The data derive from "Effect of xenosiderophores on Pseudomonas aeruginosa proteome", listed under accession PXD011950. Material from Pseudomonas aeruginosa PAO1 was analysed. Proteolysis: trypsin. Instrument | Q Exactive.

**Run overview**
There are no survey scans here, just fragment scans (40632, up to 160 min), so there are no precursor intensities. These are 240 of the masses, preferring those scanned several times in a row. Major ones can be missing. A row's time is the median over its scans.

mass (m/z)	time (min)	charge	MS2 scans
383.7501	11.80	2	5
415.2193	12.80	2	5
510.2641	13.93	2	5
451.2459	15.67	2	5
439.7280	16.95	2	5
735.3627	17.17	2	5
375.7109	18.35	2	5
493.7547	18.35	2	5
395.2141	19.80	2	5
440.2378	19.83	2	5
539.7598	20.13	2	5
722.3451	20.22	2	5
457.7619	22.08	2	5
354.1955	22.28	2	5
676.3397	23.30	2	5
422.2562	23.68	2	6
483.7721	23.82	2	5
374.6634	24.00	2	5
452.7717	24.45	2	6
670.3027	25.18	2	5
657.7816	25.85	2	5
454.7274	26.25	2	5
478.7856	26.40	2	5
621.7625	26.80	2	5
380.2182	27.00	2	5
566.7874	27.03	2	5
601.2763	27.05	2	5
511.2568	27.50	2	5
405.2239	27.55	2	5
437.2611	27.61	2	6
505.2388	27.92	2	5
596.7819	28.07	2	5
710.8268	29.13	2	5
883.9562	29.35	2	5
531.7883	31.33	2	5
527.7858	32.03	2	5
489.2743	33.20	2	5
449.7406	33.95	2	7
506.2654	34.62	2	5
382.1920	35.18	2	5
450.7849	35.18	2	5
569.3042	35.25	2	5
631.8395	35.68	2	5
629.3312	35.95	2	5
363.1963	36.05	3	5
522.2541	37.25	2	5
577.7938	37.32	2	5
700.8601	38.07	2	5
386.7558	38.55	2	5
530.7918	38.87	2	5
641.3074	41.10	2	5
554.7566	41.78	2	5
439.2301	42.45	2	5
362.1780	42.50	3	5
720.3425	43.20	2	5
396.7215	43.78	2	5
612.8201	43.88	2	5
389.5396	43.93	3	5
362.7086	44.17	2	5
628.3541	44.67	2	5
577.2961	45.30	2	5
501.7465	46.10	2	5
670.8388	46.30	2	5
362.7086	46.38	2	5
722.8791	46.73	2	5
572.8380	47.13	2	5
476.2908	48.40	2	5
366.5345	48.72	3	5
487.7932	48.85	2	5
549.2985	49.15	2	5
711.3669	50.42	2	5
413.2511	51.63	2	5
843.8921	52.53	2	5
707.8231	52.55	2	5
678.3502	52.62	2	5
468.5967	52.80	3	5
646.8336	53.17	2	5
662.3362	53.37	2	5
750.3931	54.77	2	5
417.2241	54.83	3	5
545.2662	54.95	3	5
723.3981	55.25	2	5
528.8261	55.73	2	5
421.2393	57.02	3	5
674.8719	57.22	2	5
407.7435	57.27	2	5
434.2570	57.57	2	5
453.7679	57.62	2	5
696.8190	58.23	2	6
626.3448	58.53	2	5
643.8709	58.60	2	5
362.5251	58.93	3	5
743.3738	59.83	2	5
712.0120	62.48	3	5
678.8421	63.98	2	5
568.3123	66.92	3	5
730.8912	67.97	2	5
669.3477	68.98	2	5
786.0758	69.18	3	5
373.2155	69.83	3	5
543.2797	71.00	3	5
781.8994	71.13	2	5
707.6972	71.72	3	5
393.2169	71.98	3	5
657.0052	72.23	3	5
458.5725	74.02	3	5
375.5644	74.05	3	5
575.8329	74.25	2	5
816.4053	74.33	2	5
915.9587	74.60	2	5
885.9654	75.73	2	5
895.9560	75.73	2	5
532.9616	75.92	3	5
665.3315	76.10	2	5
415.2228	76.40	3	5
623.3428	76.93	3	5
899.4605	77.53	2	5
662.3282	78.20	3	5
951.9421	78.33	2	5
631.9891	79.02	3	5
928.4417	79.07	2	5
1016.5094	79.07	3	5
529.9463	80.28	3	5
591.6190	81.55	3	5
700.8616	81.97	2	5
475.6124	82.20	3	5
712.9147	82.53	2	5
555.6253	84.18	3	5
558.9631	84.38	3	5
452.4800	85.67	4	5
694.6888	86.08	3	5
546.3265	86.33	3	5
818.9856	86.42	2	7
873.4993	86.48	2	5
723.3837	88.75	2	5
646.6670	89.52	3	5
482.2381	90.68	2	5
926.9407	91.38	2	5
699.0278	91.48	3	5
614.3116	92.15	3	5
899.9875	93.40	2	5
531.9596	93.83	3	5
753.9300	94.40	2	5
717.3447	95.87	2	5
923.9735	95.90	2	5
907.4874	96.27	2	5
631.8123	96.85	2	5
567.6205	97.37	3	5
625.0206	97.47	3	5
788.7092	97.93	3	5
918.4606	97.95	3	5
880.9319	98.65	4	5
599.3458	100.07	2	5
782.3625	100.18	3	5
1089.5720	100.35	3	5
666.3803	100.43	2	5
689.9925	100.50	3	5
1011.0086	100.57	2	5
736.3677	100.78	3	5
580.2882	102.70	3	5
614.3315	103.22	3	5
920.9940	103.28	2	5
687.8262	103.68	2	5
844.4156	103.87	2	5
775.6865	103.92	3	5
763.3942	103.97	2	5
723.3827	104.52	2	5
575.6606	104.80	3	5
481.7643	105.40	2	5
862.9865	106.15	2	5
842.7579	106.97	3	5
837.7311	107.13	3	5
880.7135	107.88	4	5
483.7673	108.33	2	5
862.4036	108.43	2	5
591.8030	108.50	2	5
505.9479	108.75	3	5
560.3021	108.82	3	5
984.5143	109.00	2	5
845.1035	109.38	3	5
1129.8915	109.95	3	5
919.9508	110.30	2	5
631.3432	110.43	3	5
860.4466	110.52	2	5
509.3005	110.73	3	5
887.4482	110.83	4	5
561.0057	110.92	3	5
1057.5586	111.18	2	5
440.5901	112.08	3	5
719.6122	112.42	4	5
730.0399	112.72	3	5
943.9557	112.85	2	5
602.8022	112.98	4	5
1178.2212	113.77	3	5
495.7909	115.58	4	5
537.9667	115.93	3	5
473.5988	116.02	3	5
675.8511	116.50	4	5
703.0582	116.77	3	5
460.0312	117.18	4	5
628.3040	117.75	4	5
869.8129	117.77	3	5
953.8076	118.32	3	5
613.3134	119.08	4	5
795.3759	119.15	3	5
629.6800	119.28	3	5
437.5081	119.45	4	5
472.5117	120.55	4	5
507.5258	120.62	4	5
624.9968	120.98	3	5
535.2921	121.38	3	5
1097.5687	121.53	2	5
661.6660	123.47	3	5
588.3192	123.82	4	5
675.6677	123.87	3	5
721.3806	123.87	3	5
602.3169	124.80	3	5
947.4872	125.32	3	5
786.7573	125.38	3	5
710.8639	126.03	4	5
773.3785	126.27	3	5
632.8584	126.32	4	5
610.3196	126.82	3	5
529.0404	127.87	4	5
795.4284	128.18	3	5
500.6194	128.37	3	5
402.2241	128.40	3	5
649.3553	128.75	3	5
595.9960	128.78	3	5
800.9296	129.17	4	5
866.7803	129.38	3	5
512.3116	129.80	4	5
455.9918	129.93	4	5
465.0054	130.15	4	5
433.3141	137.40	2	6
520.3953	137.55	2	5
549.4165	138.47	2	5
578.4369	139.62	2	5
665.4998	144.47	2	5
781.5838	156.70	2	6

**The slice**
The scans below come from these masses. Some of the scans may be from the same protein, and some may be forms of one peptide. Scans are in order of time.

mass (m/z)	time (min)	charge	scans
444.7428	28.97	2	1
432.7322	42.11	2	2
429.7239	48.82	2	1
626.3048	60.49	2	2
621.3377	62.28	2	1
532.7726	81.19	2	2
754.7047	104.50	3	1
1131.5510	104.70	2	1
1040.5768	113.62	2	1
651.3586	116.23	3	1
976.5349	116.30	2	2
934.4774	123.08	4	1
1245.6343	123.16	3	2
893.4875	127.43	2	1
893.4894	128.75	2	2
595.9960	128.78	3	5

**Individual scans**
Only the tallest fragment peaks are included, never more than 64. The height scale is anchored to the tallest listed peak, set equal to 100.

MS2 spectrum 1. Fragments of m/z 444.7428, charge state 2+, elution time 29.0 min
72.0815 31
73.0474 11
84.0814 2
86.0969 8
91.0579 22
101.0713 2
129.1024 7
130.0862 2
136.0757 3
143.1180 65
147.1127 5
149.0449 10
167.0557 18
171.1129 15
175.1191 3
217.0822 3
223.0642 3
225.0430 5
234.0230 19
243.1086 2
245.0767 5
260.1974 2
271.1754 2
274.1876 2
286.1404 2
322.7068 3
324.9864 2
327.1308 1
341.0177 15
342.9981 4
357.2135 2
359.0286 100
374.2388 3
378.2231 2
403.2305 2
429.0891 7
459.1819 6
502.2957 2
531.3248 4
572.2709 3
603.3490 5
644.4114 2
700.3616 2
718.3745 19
Interpretation: AVDTQNIK
How sure: secure, 99%
Protein: Lipoprotein (PA2581, Q9I0Q5)
Assigned peaks:
- y1, 147.1127
- y2, 260.1974
- y3, 374.2388
- y4, 502.2957
- y5, 603.3490
- y6, 718.3745
- b2, 171.1129
- b3, 286.1404
- y1-H2O, 129.1024
- y1-NH3, 130.0862
- y3-NH3, 357.2135
- y6-H2O, 700.3616
- a2, 143.1180
- int(DTQN), 459.1819
- immonium V, 72.0815
- immonium K-NH3, 84.0814
- immonium L/I, 86.0969
- immonium Q, 101.0713

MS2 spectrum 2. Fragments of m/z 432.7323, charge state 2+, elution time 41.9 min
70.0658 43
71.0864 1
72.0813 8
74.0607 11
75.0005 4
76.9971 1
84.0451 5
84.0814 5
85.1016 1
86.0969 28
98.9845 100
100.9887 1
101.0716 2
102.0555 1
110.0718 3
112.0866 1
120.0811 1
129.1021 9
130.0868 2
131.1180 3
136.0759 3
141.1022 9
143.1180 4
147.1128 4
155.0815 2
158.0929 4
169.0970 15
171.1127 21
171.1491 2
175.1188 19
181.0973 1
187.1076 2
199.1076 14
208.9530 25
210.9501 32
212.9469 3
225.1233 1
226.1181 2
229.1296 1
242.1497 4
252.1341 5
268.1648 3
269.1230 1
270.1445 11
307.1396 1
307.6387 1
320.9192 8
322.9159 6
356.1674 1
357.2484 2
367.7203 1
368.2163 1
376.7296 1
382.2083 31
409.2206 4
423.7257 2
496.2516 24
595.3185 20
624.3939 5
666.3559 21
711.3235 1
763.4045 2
Interpretation: TPAVSYAR
How sure: secure, 99%
Protein: Lipoprotein (PA2581, Q9I0Q5)
Assigned peaks:
- y1, 175.1188
- y3, 409.2206
- y4, 496.2516
- y5, 595.3185
- y6, 666.3559
- y7, 763.4045
- y7²⁺, 382.2083
- b2, 199.1076
- b3, 270.1445
- y1-NH3, 158.0929
- y2-NH3, 229.1296
- b2-H2O, 181.0973
- b3-H2O, 252.1341
- a1, 74.0607
- a2, 171.1127
- a3, 242.1497
- p-H2O²⁺, 423.7257
- int(PA-CO), 141.1022
- int(PA), 169.0970
- int(VS), 187.1076
- int(PAV), 268.1648
- immonium P, 70.0658
- immonium V, 72.0813
- immonium R-NH3, 112.0866
- immonium Y, 136.0759

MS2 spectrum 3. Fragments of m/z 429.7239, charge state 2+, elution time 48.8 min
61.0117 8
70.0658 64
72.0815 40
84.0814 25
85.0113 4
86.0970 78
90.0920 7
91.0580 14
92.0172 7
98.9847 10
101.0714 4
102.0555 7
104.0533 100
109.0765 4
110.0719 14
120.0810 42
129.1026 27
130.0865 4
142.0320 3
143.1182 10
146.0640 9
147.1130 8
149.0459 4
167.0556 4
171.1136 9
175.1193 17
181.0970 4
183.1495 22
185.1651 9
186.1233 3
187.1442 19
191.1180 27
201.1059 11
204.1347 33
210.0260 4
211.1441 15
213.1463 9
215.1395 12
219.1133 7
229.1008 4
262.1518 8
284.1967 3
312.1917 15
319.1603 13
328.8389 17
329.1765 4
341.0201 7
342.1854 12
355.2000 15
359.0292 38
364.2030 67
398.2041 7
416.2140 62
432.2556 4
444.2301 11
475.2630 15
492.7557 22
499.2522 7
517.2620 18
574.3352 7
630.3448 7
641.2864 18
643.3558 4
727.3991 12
Interpretation: MPLTPN(deam)GK
How sure: secure, 99%
Protein: Probable non-ribosomal peptide synthetase (PA2402, Q9I179)
Assigned peaks:
- y1, 147.1130
- y2, 204.1347
- y3, 319.1603
- y4, 416.2140
- y5, 517.2620
- y6, 630.3448
- y7, 727.3991
- y7²⁺, 364.2030
- b2, 229.1008
- b3, 342.1854
- y1-H2O, 129.1026
- y1-NH3, 130.0865
- y2-H2O, 186.1233
- y4-H2O, 398.2041
- y5-H2O, 499.2522
- y7-H2O²⁺, 355.2000
- a2, 201.1059
- int(PL-CO), 183.1495
- int(LT-CO), 187.1442
- int(PL), 211.1441
- int(LT), 215.1395
- int(PLT), 312.1917
- immonium P, 70.0658
- immonium K-NH3, 84.0814
- immonium L/I, 86.0970
- immonium M, 104.0533

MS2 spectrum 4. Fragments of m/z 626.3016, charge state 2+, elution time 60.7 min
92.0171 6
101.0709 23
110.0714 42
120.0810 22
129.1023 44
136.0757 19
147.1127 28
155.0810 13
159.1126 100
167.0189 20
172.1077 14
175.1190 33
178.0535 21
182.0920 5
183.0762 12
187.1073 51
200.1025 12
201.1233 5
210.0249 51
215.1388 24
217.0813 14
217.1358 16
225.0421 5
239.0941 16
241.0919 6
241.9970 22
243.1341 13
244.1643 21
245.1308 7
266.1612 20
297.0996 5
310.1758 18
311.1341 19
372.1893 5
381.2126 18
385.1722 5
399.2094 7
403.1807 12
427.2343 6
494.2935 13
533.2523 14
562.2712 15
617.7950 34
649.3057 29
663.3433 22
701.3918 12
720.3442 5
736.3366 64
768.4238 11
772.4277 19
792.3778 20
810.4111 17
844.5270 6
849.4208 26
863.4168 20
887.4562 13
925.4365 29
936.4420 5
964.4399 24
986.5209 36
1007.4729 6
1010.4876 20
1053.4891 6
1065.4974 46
Interpretation: SVTDLSSYSHR
How sure: secure, 99%
Protein: Lipoprotein (PA2581, Q9I0Q5)
Assigned peaks:
- y1, 175.1190
- y3, 399.2094
- y4, 562.2712
- y5, 649.3057
- y6, 736.3366
- y7, 849.4208
- y8, 964.4399
- y9, 1065.4974
- y9²⁺, 533.2523
- b2, 187.1073
- b4, 403.1807
- b4-H2O, 385.1722
- a2, 159.1126
- p-NH3²⁺, 617.7950
- int(VT), 201.1233
- int(TD), 217.0813
- immonium H, 110.0714
- immonium Y, 136.0757

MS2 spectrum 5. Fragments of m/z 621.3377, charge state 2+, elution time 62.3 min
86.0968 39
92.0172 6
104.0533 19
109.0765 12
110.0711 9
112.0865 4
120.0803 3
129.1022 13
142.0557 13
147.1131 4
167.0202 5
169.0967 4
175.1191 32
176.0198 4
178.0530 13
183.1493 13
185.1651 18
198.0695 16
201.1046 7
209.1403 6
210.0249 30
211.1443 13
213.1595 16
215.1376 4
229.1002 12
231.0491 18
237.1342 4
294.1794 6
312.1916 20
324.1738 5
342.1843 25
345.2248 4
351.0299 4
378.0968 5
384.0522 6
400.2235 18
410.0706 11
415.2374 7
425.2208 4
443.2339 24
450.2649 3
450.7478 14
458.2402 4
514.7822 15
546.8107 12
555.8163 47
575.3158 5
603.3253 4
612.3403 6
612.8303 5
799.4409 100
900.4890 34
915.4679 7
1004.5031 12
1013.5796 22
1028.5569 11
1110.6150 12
Interpretation: MPLTPNGKLDR
How sure: uncertain, 50%
Other candidates: MPLTPNGKIDR - uncertain, 50%
These differ only by I and L, which have the same mass.
Protein: Probable non-ribosomal peptide synthetase (PA2402, Q9I179)
Assigned peaks (first sequence):
- y1, 175.1191
- y7, 799.4409
- y7²⁺, 400.2235
- y8, 900.4890
- y8²⁺, 450.7478
- y9, 1013.5796
- y10²⁺, 555.8163
- b2, 229.1002
- b3, 342.1843
- b4, 443.2339
- y10-H2O²⁺, 546.8107
- b3-H2O, 324.1738
- b4-H2O, 425.2208
- a2, 201.1046
- a4, 415.2374
- int(PL-CO), 183.1493
- int(PL), 211.1443
- int(LT), 215.1376
- int(PLT-H2O), 294.1794
- int(PLT), 312.1916
- immonium L/I, 86.0968
- immonium M, 104.0533
- immonium R-NH3, 112.0865

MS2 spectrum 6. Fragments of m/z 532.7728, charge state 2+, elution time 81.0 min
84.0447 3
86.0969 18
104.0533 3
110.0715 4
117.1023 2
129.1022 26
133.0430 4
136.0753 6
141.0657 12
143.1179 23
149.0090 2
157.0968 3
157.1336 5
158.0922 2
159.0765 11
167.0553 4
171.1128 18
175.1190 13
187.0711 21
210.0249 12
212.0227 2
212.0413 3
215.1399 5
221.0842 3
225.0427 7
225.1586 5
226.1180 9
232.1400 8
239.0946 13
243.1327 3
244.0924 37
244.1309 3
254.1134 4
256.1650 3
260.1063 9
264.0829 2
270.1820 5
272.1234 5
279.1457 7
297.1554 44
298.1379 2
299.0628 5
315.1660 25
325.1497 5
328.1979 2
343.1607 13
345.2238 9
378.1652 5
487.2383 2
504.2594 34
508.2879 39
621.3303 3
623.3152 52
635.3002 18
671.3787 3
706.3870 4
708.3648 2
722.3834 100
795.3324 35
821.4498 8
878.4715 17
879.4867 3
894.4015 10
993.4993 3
Interpretation: ADGVVDYLGR
How sure: secure, 99%
Protein: Probable non-ribosomal peptide synthetase (PA2402, Q9I179)
Assigned peaks:
- y1, 175.1190
- y2, 232.1400
- y3, 345.2238
- y4, 508.2879
- y5, 623.3152
- y6, 722.3834
- y7, 821.4498
- y8, 878.4715
- y9, 993.4993
- b2, 187.0711
- b3, 244.0924
- b4, 343.1607
- y1-NH3, 158.0922
- y3-NH3, 328.1979
- b4-H2O, 325.1497
- a2, 159.0765
- a4, 315.1660
- int(GV-CO), 129.1022
- int(GV), 157.0968
- int(GVV), 256.1650
- int(DGV), 272.1234
- int(VDY), 378.1652
- immonium L/I, 86.0969
- immonium Y, 136.0753
Another precursor seems to contribute: GLVC(cam)MPMTR (2+), giving b2 171.1128, b3 270.1820, y4 504.2594, y5 635.3002, y6 795.3324, y7 894.4015

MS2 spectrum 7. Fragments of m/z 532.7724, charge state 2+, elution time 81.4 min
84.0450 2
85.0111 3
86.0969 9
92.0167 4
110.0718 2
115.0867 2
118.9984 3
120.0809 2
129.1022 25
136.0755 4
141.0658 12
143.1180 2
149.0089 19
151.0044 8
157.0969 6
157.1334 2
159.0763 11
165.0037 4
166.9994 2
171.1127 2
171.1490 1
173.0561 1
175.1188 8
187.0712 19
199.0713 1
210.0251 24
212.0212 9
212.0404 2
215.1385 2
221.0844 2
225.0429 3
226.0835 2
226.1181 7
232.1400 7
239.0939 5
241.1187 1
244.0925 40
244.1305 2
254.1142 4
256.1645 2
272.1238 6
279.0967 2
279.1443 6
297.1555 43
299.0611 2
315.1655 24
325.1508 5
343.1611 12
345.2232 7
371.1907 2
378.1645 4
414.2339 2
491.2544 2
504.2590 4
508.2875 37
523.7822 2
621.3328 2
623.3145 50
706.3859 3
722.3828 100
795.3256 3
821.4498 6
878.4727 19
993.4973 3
The same precursor as scan 6 and at about the same time. Recurring here: scan 6's y2, y3, y4, y5, y6, y7, y8 and y9.
Interpretation: ADGVVDYLGR
How sure: secure, 99%
Protein: Probable non-ribosomal peptide synthetase (PA2402, Q9I179)
Assigned peaks:
- y1, 175.1188
- y2, 232.1400
- y3, 345.2232
- y4, 508.2875
- y5, 623.3145
- y6, 722.3828
- y7, 821.4498
- y8, 878.4727
- y9, 993.4973
- b2, 187.0712
- b3, 244.0925
- b4, 343.1611
- b3-H2O, 226.0835
- b4-H2O, 325.1508
- a2, 159.0763
- a4, 315.1655
- int(GV-CO), 129.1022
- int(LG-CO), 143.1180
- int(GV), 157.0969
- int(LG), 171.1127
- int(DG), 173.0561
- int(GVV), 256.1645
- int(DGV), 272.1238
- int(DY), 279.0967
- int(DGVV), 371.1907
- int(VDY), 378.1645
- immonium L/I, 86.0969
- immonium Y, 136.0755

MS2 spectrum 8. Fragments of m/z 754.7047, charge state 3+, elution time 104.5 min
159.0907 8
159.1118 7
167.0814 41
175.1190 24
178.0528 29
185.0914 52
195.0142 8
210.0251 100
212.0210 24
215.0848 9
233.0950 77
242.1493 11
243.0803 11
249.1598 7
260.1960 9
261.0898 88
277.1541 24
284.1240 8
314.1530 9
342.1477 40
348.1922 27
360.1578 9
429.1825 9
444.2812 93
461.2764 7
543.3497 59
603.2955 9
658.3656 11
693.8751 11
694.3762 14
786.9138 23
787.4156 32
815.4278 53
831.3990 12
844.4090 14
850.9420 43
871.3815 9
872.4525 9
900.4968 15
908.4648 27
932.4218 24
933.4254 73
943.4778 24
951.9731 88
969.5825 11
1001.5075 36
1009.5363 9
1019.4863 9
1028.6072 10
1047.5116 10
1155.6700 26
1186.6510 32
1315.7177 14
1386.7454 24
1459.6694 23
Interpretation: EMVSDAGWAEGTKIEDVPSIK
How sure: secure, 99%
Protein: Lipoprotein (PA2581, Q9I0Q5)
Assigned peaks:
- y2, 260.1960
- y4, 444.2812
- y5, 543.3497
- y7, 787.4156
- y8, 900.4968
- y9, 1028.6072
- y11, 1186.6510
- y12, 1315.7177
- y13, 1386.7454
- y13²⁺, 693.8751
- y14²⁺, 786.9138
- y15²⁺, 815.4278
- y16²⁺, 850.9420
- y17²⁺, 908.4648
- y18²⁺, 951.9731
- y19²⁺, 1001.5075
- b2, 261.0898
- b3, 360.1578
- b2-H2O, 243.0803
- b3-H2O, 342.1477
- b4-H2O, 429.1825
- a2, 233.0950
- int(PS-H2O), 167.0814
- int(PS), 185.0914
- immonium W, 159.0907
- y13²⁺ isotope, 694.3762

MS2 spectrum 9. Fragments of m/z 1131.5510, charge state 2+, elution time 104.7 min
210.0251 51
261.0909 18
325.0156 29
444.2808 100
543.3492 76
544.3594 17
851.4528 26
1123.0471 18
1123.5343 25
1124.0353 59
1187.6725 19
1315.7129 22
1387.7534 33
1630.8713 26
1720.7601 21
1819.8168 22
The same neutral mass as scan 8, in a different charge state and at about the same time. The peaks in common include that scan's b2, y4, y5 and y12.
Interpretation: EMVSDAGWAEGTKIEDVPSIK
How sure: uncertain, 60%
Protein: Lipoprotein (PA2581, Q9I0Q5), if the peptide is right
Assigned peaks:
- y4, 444.2808
- y5, 543.3492
- y12, 1315.7129
- b2, 261.0909
- p-NH3²⁺, 1123.0471

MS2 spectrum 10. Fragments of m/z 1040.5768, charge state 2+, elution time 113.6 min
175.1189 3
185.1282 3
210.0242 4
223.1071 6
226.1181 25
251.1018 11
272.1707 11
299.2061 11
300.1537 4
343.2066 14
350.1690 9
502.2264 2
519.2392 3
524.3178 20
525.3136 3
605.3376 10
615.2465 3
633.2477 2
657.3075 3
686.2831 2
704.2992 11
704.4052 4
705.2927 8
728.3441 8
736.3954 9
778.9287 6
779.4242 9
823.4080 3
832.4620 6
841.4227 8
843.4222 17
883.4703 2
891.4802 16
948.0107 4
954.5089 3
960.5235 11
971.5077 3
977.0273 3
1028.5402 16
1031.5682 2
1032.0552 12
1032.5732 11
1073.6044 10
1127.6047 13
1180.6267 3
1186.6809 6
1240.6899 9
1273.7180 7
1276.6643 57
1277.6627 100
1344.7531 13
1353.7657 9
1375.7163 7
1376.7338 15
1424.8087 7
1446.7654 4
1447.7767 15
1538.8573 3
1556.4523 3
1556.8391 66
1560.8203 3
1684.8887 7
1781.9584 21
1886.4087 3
Interpretation: KGLPQPDASLLQQVYVAPR
How sure: secure, 99%
Protein: Probable non-ribosomal peptide synthetase (PA2402, Q9I179)
Assigned peaks:
- y1, 175.1189
- y2, 272.1707
- y3, 343.2066
- y5, 605.3376
- y6, 704.4052
- y7, 832.4620
- y8, 960.5235
- y9, 1073.6044
- y10, 1186.6809
- y11, 1273.7180
- y12, 1344.7531
- y14, 1556.8391
- y14²⁺, 778.9287
- y15, 1684.8887
- y16, 1781.9584
- y16²⁺, 891.4802
- y17²⁺, 948.0107
- b3, 299.2061
- b5, 524.3178
- b7, 736.3954
- b13, 1376.7338
- p-H2O²⁺, 1031.5682
- p-NH3²⁺, 1032.0552
- int(PQ), 226.1181
- y14²⁺ isotope, 779.4242
Another precursor seems to contribute: DSMGELAVPATALYGAQTQR (2+), giving b6 633.2477, y12 1276.6643, y13 1375.7163, y14 1446.7654

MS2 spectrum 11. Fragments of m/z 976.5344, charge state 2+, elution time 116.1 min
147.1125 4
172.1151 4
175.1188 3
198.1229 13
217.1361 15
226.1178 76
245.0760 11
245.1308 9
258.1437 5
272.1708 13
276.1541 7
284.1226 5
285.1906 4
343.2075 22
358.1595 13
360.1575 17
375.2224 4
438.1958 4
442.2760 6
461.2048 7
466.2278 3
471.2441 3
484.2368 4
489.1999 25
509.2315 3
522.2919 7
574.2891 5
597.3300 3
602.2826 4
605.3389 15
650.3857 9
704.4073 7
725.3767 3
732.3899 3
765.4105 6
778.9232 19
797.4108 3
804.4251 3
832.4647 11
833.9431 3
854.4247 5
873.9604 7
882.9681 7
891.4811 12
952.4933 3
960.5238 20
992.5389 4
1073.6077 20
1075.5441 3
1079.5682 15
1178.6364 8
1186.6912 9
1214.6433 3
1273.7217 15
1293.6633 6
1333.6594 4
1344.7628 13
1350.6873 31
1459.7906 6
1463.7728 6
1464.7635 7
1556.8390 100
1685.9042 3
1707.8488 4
Compared with scan 10, the neutral mass is about 128.08 Da lighter. The peaks in common include that scan's y8, y9, y10, y11, y12, y14, y14²⁺ and y16²⁺.
Interpretation: GLPQPDASLLQQVYVAPR
How sure: secure, 99%
Protein: Probable non-ribosomal peptide synthetase (PA2402, Q9I179)
Assigned peaks:
- y1, 175.1188
- y2, 272.1708
- y3, 343.2075
- y4, 442.2760
- y5, 605.3389
- y6, 704.4073
- y7, 832.4647
- y8, 960.5238
- y9, 1073.6077
- y10, 1186.6912
- y11, 1273.7217
- y12, 1344.7628
- y13, 1459.7906
- y14, 1556.8390
- y14²⁺, 778.9232
- y16²⁺, 891.4811
- b10, 992.5389
- y15-H2O²⁺, 833.9431
- y16-NH3²⁺, 882.9681
- int(PQ-CO), 198.1229
- int(PQ), 226.1178
- int(PDA), 284.1226
- int(PQPD), 438.1958
- int(PDASL), 484.2368
- int(PQPDA), 509.2315
Another precursor seems to contribute: MLDEIGDVSNIDKFVEK (2+), giving y1 147.1125, b2 245.1308, y2 276.1541, b3 360.1575, y3 375.2224, b4 489.1999, y4 522.2919, b5 602.2826, y5 650.3857, y6 765.4105, y9 1079.5682, y10 1178.6364, y11 1293.6633, y12 1350.6873, y13 1463.7728, y15 1707.8488

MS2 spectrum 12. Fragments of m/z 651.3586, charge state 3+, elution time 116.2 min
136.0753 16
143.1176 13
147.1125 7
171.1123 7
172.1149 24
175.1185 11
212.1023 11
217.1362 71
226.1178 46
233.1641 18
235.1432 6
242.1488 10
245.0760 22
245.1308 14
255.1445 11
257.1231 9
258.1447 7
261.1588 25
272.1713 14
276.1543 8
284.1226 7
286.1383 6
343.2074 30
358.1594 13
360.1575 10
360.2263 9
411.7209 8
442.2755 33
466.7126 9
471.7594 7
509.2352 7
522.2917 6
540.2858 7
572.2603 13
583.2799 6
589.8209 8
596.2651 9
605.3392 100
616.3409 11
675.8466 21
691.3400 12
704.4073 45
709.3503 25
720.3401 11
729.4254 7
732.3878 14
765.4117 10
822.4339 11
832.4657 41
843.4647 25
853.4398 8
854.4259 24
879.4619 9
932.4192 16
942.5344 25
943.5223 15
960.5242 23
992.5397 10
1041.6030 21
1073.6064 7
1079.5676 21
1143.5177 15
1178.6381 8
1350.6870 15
Same neutral mass as scan 11, in a different charge state and at about the same time. Recurring here: that scan's y2, y3, y4, y5, y6, y7, y8 and y9.
Interpretation: GLPQPDASLLQQVYVAPR
How sure: secure, 99%
Protein: Probable non-ribosomal peptide synthetase (PA2402, Q9I179)
Assigned peaks:
- y1, 175.1185
- y2, 272.1713
- y3, 343.2074
- y4, 442.2755
- y5, 605.3392
- y6, 704.4073
- y7, 832.4657
- y8, 960.5242
- y9, 1073.6064
- b2, 171.1123
- b9, 879.4619
- b10, 992.5397
- y2-NH3, 255.1445
- a2, 143.1176
- int(PDA), 284.1226
- int(PQPDA), 509.2352
- int(PQPDAS), 596.2651
- immonium Y, 136.0753
Another precursor seems to contribute: MLDEIGDVSNIDKFVEK (3+), giving y1 147.1125, b2 245.1308, y2 276.1543, b3 360.1575, y4 522.2917, y6 765.4117, y9 1079.5676, y10 1178.6381, y12 1350.6870

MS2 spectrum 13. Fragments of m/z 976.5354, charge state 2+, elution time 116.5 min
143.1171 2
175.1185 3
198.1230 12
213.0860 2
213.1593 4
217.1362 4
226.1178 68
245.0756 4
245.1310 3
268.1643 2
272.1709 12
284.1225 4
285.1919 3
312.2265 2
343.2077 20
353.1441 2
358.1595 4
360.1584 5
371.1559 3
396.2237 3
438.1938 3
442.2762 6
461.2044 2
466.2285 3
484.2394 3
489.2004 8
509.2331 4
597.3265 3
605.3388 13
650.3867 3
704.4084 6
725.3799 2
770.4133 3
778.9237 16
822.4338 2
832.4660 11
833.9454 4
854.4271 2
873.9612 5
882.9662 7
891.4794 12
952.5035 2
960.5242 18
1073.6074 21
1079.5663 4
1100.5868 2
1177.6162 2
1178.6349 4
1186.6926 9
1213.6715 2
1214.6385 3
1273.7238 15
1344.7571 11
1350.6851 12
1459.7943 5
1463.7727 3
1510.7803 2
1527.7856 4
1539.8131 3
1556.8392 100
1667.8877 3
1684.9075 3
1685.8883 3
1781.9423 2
The same precursor as scan 11 and at about the same time. The peaks in common include scan 11's y9, y10, y11, y12, y13, y14, y14²⁺ and y16²⁺.
Interpretation: GLPQPDASLLQQVYVAPR
How sure: secure, 99%
Protein: Probable non-ribosomal peptide synthetase (PA2402, Q9I179)
Assigned peaks:
- y1, 175.1185
- y2, 272.1709
- y3, 343.2077
- y4, 442.2762
- y5, 605.3388
- y6, 704.4084
- y7, 832.4660
- y8, 960.5242
- y9, 1073.6074
- y10, 1186.6926
- y11, 1273.7238
- y12, 1344.7571
- y13, 1459.7943
- y14, 1556.8392
- y14²⁺, 778.9237
- y15, 1684.9075
- y16, 1781.9423
- y16²⁺, 891.4794
- b3, 268.1643
- b4, 396.2237
- b14, 1510.7803
- y14-NH3, 1539.8131
- y14-NH3²⁺, 770.4133
- y15-H2O²⁺, 833.9454
- y16-NH3²⁺, 882.9662
- a2, 143.1171
- int(PQ-CO), 198.1230
- int(PD), 213.0860
- int(PQ), 226.1178
- int(PDA), 284.1225
- int(PDAS), 371.1559
- int(PQPD), 438.1938
- int(PDASL), 484.2394
- int(PQPDA), 509.2331
- int(PDASLL), 597.3265
Another precursor seems to contribute: MLDEIGDVSNIDKFVEK (2+), giving b2 245.1310, b3 360.1584, b4 489.2004, y5 650.3867, y9 1079.5663, y10 1178.6349, y12 1350.6851, y13 1463.7727

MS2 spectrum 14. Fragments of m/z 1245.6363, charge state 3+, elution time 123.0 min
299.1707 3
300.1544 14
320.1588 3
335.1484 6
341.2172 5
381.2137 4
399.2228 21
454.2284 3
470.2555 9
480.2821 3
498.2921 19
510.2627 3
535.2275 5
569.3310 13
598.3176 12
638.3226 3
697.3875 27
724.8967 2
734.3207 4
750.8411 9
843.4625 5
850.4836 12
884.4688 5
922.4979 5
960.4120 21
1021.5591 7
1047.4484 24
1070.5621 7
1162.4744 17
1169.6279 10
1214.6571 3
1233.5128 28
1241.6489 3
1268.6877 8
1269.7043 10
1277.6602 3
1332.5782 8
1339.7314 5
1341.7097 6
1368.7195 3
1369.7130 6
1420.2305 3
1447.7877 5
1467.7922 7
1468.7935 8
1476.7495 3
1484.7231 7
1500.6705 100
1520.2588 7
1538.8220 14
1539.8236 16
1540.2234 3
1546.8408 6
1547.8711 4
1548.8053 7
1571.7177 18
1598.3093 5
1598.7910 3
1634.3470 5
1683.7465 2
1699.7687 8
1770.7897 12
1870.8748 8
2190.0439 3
Interpretation: EAVVVAQPGAVGQQLVGYVVAQAPAVADSPEAQAEC(cam)R
How sure: secure, 99%
Protein: Probable non-ribosomal peptide synthetase (PA2402, Q9I179)
Assigned peaks:
- y2, 335.1484
- y4, 535.2275
- y6, 734.3207
- y8, 960.4120
- y9, 1047.4484
- y10, 1162.4744
- y11, 1233.5128
- y12, 1332.5782
- y14, 1500.6705
- y14²⁺, 750.8411
- y15, 1571.7177
- y16, 1699.7687
- y17, 1770.7897
- b3, 300.1544
- b4, 399.2228
- b5, 498.2921
- b6, 569.3310
- b7, 697.3875
- b10, 922.4979
- b11, 1021.5591
- b15, 1447.7877
- b16, 1546.8408
- b4-H2O, 381.2137
- b5-H2O, 480.2821
- int(VAQ), 299.1707
- int(VGY), 320.1588
- int(QLV), 341.2172
- int(PAVAD), 454.2284
- int(PGAVGQ), 510.2627

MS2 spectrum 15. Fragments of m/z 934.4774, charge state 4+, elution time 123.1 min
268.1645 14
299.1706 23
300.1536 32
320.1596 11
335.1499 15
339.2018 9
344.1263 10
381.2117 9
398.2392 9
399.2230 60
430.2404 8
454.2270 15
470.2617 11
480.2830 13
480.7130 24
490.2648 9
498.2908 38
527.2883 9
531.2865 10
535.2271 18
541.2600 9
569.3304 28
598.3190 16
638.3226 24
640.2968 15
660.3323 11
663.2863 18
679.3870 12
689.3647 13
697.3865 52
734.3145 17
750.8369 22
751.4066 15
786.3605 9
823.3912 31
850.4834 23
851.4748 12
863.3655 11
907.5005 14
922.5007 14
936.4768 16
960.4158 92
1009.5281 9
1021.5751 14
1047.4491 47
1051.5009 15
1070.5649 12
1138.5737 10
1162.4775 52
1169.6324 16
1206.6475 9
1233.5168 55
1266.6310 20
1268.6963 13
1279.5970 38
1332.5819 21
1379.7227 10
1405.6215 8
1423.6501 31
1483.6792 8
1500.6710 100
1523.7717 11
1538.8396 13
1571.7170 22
Same neutral mass as scan 14, at another charge and at about the same time. The peaks in common include scan 14's y8, y9, y10, y11, y12, y14, y14²⁺ and y15.
Interpretation: EAVVVAQPGAVGQQLVGYVVAQAPAVADSPEAQAEC(cam)R
How sure: secure, 99%
Protein: Probable non-ribosomal peptide synthetase (PA2402, Q9I179)
Assigned peaks:
- y2, 335.1499
- y4, 535.2271
- y5, 663.2863
- y6, 734.3145
- y7, 863.3655
- y8, 960.4158
- y8²⁺, 480.7130
- y9, 1047.4491
- y10, 1162.4775
- y11, 1233.5168
- y12, 1332.5819
- y14, 1500.6710
- y14²⁺, 750.8369
- y15, 1571.7170
- y15²⁺, 786.3605
- b3, 300.1536
- b4, 399.2230
- b5, 498.2908
- b6, 569.3304
- b7, 697.3865
- b10, 922.5007
- b11, 1021.5751
- b13, 1206.6475
- b4-H2O, 381.2117
- b5-H2O, 480.2830
- int(PAV), 268.1645
- int(VAQ), 299.1706
- int(VGY), 320.1596
- int(APAV), 339.2018
- int(VVAQ), 398.2392
- int(PAVAD), 454.2270
- int(PAVADS), 541.2600
Another precursor seems to contribute: IAIMHLGC(cam)IEQIGSPMDIYETPASR (3+), giving y4 430.2404, y5 531.2865, y6 660.3323, y7 823.3912, y8 936.4768, b9 1009.5281, y9 1051.5009, b10 1138.5737, b11 1266.6310, y11 1279.5970, b12 1379.7227, y13 1423.6501, b14 1523.7717

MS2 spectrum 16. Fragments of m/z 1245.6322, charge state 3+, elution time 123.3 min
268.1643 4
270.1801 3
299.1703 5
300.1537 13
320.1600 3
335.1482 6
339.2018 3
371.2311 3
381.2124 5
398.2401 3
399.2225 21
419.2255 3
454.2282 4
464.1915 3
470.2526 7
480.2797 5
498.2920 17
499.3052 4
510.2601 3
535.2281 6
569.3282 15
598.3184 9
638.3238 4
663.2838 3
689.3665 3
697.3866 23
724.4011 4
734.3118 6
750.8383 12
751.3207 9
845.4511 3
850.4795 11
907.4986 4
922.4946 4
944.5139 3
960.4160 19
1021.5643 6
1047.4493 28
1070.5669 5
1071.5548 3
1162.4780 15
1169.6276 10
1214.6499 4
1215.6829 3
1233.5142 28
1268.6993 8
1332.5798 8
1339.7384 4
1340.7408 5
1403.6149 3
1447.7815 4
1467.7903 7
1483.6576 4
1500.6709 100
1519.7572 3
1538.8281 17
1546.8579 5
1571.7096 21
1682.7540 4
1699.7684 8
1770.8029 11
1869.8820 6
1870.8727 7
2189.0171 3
The same neutral mass as scan 15, at another charge and at about the same time. Recurring here: that scan's y8, y9, y10, y11, y12, y14, y14²⁺ and y15.
Interpretation: EAVVVAQPGAVGQQLVGYVVAQAPAVADSPEAQAEC(cam)R
How sure: secure, 99%
Protein: Probable non-ribosomal peptide synthetase (PA2402, Q9I179)
Assigned peaks:
- y2, 335.1482
- y3, 464.1915
- y4, 535.2281
- y5, 663.2838
- y8, 960.4160
- y9, 1047.4493
- y10, 1162.4780
- y11, 1233.5142
- y12, 1332.5798
- y13, 1403.6149
- y14, 1500.6709
- y14²⁺, 750.8383
- y15, 1571.7096
- y16, 1699.7684
- y17, 1770.8029
- y18, 1869.8820
- y21, 2189.0171
- y30²⁺, 1519.7572
- b3, 300.1537
- b4, 399.2225
- b5, 498.2920
- b6, 569.3282
- b7, 697.3866
- b10, 922.4946
- b11, 1021.5643
- b15, 1447.7815
- b16, 1546.8579
- y14-NH3, 1483.6576
- y16-NH3, 1682.7540
- b4-H2O, 381.2124
- b5-H2O, 480.2797
- a4, 371.2311
- int(PAV), 268.1643
- int(AVV), 270.1801
- int(VAQ), 299.1703
- int(VGY), 320.1600
- int(APAV), 339.2018
- int(VVAQ), 398.2401
- int(VGYV), 419.2255
- int(PAVAD), 454.2282
- y18 isotope, 1870.8727

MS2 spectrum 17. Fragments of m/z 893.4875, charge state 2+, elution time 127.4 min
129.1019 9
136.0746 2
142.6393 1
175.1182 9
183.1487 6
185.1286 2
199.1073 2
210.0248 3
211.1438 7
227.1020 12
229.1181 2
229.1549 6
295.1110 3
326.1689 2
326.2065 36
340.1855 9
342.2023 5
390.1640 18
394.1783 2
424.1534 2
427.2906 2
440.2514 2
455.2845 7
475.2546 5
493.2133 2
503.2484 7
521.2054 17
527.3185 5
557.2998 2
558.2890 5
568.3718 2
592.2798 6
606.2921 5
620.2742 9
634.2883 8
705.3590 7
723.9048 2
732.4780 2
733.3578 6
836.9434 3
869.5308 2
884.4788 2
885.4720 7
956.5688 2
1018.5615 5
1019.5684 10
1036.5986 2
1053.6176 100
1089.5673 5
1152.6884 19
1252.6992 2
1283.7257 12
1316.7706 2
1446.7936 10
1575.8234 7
Interpretation: LPEYMVPSHLLFLAR
How sure: secure, 99%
Protein: Probable non-ribosomal peptide synthetase (PA2402, Q9I179)
Assigned peaks:
- y1, 175.1182
- y6, 732.4780
- y7, 869.5308
- y8, 956.5688
- y9, 1053.6176
- y9²⁺, 527.3185
- y10, 1152.6884
- y11, 1283.7257
- y12, 1446.7936
- y12²⁺, 723.9048
- y13, 1575.8234
- y14²⁺, 836.9434
- b2, 211.1438
- b3, 340.1855
- b4, 503.2484
- b5, 634.2883
- b6, 733.3578
- y9-NH3, 1036.5986
- b12-H2O²⁺, 705.3590
- a2, 183.1487
- a4, 475.2546
- a5, 606.2921
- p-H2O²⁺, 884.4788
- int(LA), 185.1286
- int(PE-CO), 199.1073
- int(PE), 227.1020
- int(YM), 295.1110
- int(PEY), 390.1640
- int(YMV), 394.1783
- int(EYM), 424.1534
- int(PEYM), 521.2054
- int(PEYMV), 620.2742
- immonium Y, 136.0746

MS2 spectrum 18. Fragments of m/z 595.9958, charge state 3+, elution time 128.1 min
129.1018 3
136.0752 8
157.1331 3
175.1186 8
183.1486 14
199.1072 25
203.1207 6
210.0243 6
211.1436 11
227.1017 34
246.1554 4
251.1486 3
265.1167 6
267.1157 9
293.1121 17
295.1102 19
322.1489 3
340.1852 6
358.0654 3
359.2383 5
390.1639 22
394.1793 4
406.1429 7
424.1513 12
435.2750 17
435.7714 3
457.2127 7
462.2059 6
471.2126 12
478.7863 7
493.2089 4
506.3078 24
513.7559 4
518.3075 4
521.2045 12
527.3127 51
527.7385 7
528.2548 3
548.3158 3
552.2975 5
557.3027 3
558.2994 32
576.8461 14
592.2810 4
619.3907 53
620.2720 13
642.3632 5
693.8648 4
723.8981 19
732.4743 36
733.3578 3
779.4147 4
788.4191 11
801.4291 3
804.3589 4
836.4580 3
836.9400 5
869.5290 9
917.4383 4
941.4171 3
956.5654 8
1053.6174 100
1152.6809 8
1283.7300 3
Same neutral mass as scan 17, at another charge. Recurring here: that scan's y7, y8, y9, y9²⁺, y10, y11, y12²⁺ and y14²⁺.
Interpretation: LPEYMVPSHLLFLAR
How sure: secure, 99%
Protein: Probable non-ribosomal peptide synthetase (PA2402, Q9I179)
Assigned peaks:
- y1, 175.1186
- y2, 246.1554
- y3, 359.2383
- y4, 506.3078
- y5, 619.3907
- y6, 732.4743
- y7, 869.5290
- y7²⁺, 435.2750
- y8, 956.5654
- y8²⁺, 478.7863
- y9, 1053.6174
- y9²⁺, 527.3127
- y10, 1152.6809
- y10²⁺, 576.8461
- y11, 1283.7300
- y11²⁺, 642.3632
- y12²⁺, 723.8981
- y13²⁺, 788.4191
- y14²⁺, 836.9400
- y14³⁺, 558.2994
- b2, 211.1436
- b3, 340.1852
- b6, 733.3578
- b8, 917.4383
- y9-H2O²⁺, 518.3075
- y13-H2O²⁺, 779.4147
- a2, 183.1486
- int(PE-CO), 199.1072
- int(PE), 227.1017
- int(HL), 251.1486
- int(EY-CO), 265.1167
- int(YM-CO), 267.1157
- int(EY), 293.1121
- int(YM), 295.1102
- int(PSH), 322.1489
- int(PEY), 390.1639
- int(YMV), 394.1793
- int(EYM-H2O), 406.1429
- int(EYM), 424.1513
- int(PEYM), 521.2045
- int(PSHLL), 548.3158
- int(PEYMV), 620.2720
- immonium Y, 136.0752

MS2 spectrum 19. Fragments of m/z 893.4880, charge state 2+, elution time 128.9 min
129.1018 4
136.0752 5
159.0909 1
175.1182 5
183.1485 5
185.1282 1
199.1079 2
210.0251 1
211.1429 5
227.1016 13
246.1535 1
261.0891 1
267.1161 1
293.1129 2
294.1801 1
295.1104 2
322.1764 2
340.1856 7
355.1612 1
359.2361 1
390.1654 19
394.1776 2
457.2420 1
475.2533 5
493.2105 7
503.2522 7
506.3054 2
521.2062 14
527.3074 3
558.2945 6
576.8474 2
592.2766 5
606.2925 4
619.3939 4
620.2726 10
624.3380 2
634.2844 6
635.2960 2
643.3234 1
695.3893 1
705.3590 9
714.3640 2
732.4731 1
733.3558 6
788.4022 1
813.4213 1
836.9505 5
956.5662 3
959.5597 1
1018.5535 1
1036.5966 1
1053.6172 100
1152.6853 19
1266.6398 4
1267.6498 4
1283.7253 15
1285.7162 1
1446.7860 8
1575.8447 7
The same precursor as scan 17, but 2 min later. Recurring here: scan 17's y8, y9, y9²⁺, y10, y11, y12, y13 and y14²⁺.
Interpretation: LPEYMVPSHLLFLAR
How sure: secure, 99%
Protein: Probable non-ribosomal peptide synthetase (PA2402, Q9I179)
Assigned peaks:
- y1, 175.1182
- y2, 246.1535
- y3, 359.2361
- y4, 506.3054
- y5, 619.3939
- y6, 732.4731
- y8, 956.5662
- y9, 1053.6172
- y9²⁺, 527.3074
- y10, 1152.6853
- y10²⁺, 576.8474
- y11, 1283.7253
- y12, 1446.7860
- y13, 1575.8447
- y14²⁺, 836.9505
- b2, 211.1429
- b3, 340.1856
- b4, 503.2522
- b5, 634.2844
- b6, 733.3558
- b12²⁺, 714.3640
- y9-NH3, 1036.5966
- b3-H2O, 322.1764
- b12-H2O²⁺, 705.3590
- a2, 183.1485
- a4, 475.2533
- a5, 606.2925
- int(LA), 185.1282
- int(PE-CO), 199.1079
- int(PE), 227.1016
- int(YM-CO), 267.1161
- int(EY), 293.1129
- int(YM), 295.1104
- int(PEY), 390.1654
- int(YMV), 394.1776
- int(PEYM), 521.2062
- int(PEYMV), 620.2726
- int(PSHLLF), 695.3893
- immonium Y, 136.0752
Another precursor seems to contribute: EMIEEMASAYQEPEQVVAWYFK (3+), giving b2 261.0891, y2 294.1801, y3 457.2420, y4 643.3234, y6 813.4213, y10 1266.6398

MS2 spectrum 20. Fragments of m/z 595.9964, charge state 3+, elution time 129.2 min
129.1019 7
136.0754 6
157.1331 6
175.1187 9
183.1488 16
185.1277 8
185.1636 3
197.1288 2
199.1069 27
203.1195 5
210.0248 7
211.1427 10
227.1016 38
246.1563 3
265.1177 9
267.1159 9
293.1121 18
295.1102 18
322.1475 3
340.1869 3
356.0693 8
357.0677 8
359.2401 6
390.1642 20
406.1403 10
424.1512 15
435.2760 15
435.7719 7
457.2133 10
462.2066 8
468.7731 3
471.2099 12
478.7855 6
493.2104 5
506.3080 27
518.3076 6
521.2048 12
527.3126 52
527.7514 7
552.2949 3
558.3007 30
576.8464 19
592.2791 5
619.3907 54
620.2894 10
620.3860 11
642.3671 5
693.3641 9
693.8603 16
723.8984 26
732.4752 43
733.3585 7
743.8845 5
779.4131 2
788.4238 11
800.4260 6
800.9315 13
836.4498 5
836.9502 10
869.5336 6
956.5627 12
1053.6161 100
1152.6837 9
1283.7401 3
The same precursor as scan 18. Recurring here: scan 18's y10, y10²⁺, y11, y11²⁺, y12²⁺, y13²⁺, y14²⁺ and y14³⁺.
Interpretation: LPEYMVPSHLLFLAR
How sure: secure, 99%
Protein: Probable non-ribosomal peptide synthetase (PA2402, Q9I179)
Assigned peaks:
- y1, 175.1187
- y2, 246.1563
- y3, 359.2401
- y4, 506.3080
- y5, 619.3907
- y6, 732.4752
- y7, 869.5336
- y7²⁺, 435.2760
- y8, 956.5627
- y8²⁺, 478.7855
- y9, 1053.6161
- y9²⁺, 527.3126
- y10, 1152.6837
- y10²⁺, 576.8464
- y11, 1283.7401
- y11²⁺, 642.3671
- y12²⁺, 723.8984
- y13²⁺, 788.4238
- y14²⁺, 836.9502
- y14³⁺, 558.3007
- b2, 211.1427
- b3, 340.1869
- b6, 733.3585
- b9²⁺, 527.7514
- y9-H2O²⁺, 518.3076
- y13-H2O²⁺, 779.4131
- a2, 183.1488
- int(LA-CO), 157.1331
- int(LA), 185.1277
- int(VP), 197.1288
- int(PE-CO), 199.1069
- int(PE), 227.1016
- int(EY-CO), 265.1177
- int(YM-CO), 267.1159
- int(EY), 293.1121
- int(YM), 295.1102
- int(PSH), 322.1475
- int(PEY), 390.1642
- int(EYM-H2O), 406.1403
- int(EYM), 424.1512
- int(PEYM), 521.2048
- immonium Y, 136.0754

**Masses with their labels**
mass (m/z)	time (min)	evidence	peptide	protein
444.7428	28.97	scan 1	AVDTQNIK	Lipoprotein (Q9I0Q5)
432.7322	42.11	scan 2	TPAVSYAR	Lipoprotein (Q9I0Q5)
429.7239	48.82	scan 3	MPLTPN(deam)GK	Probable non-ribosomal peptide synthetase (Q9I179)
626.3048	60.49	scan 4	SVTDLSSYSHR	Lipoprotein (Q9I0Q5)
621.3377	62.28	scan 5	MPLTPNGKLDR (I or L uncertain)	Probable non-ribosomal peptide synthetase (Q9I179)
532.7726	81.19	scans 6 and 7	ADGVVDYLGR	Probable non-ribosomal peptide synthetase (Q9I179)
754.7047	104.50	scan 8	EMVSDAGWAEGTKIEDVPSIK	Lipoprotein (Q9I0Q5)
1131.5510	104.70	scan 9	EMVSDAGWAEGTKIEDVPSIK (uncertain)	Lipoprotein (Q9I0Q5), if the peptide is right
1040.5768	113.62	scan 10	KGLPQPDASLLQQVYVAPR	Probable non-ribosomal peptide synthetase (Q9I179)
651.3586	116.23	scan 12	GLPQPDASLLQQVYVAPR	Probable non-ribosomal peptide synthetase (Q9I179)
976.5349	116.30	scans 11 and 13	GLPQPDASLLQQVYVAPR	Probable non-ribosomal peptide synthetase (Q9I179)
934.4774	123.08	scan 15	EAVVVAQPGAVGQQLVGYVVAQAPAVADSPEAQAEC(cam)R	Probable non-ribosomal peptide synthetase (Q9I179)
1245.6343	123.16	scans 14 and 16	EAVVVAQPGAVGQQLVGYVVAQAPAVADSPEAQAEC(cam)R	Probable non-ribosomal peptide synthetase (Q9I179)
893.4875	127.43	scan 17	LPEYMVPSHLLFLAR	Probable non-ribosomal peptide synthetase (Q9I179)
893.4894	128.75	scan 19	LPEYMVPSHLLFLAR	Probable non-ribosomal peptide synthetase (Q9I179)
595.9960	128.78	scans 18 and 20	LPEYMVPSHLLFLAR	Probable non-ribosomal peptide synthetase (Q9I179)

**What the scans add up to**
- Scans 1, 2, 4 and 8: 4 peptides of Lipoprotein (PA2581, Q9I0Q5). These scans cover residues 67-77, 207-227, 258-265 and 270-277 of its 346 residues. Scan 9 may belong here too.
- Scans 3, 5, 6, 7, 10, 11, 12, 13, 14, 15, 16, 17, 18, 19 and 20: 7 peptides of Probable non-ribosomal peptide synthetase (PA2402, Q9I179). These scans cover residues 4927-4936, 4965-5001 and 5012-5056 of its 5149 residues.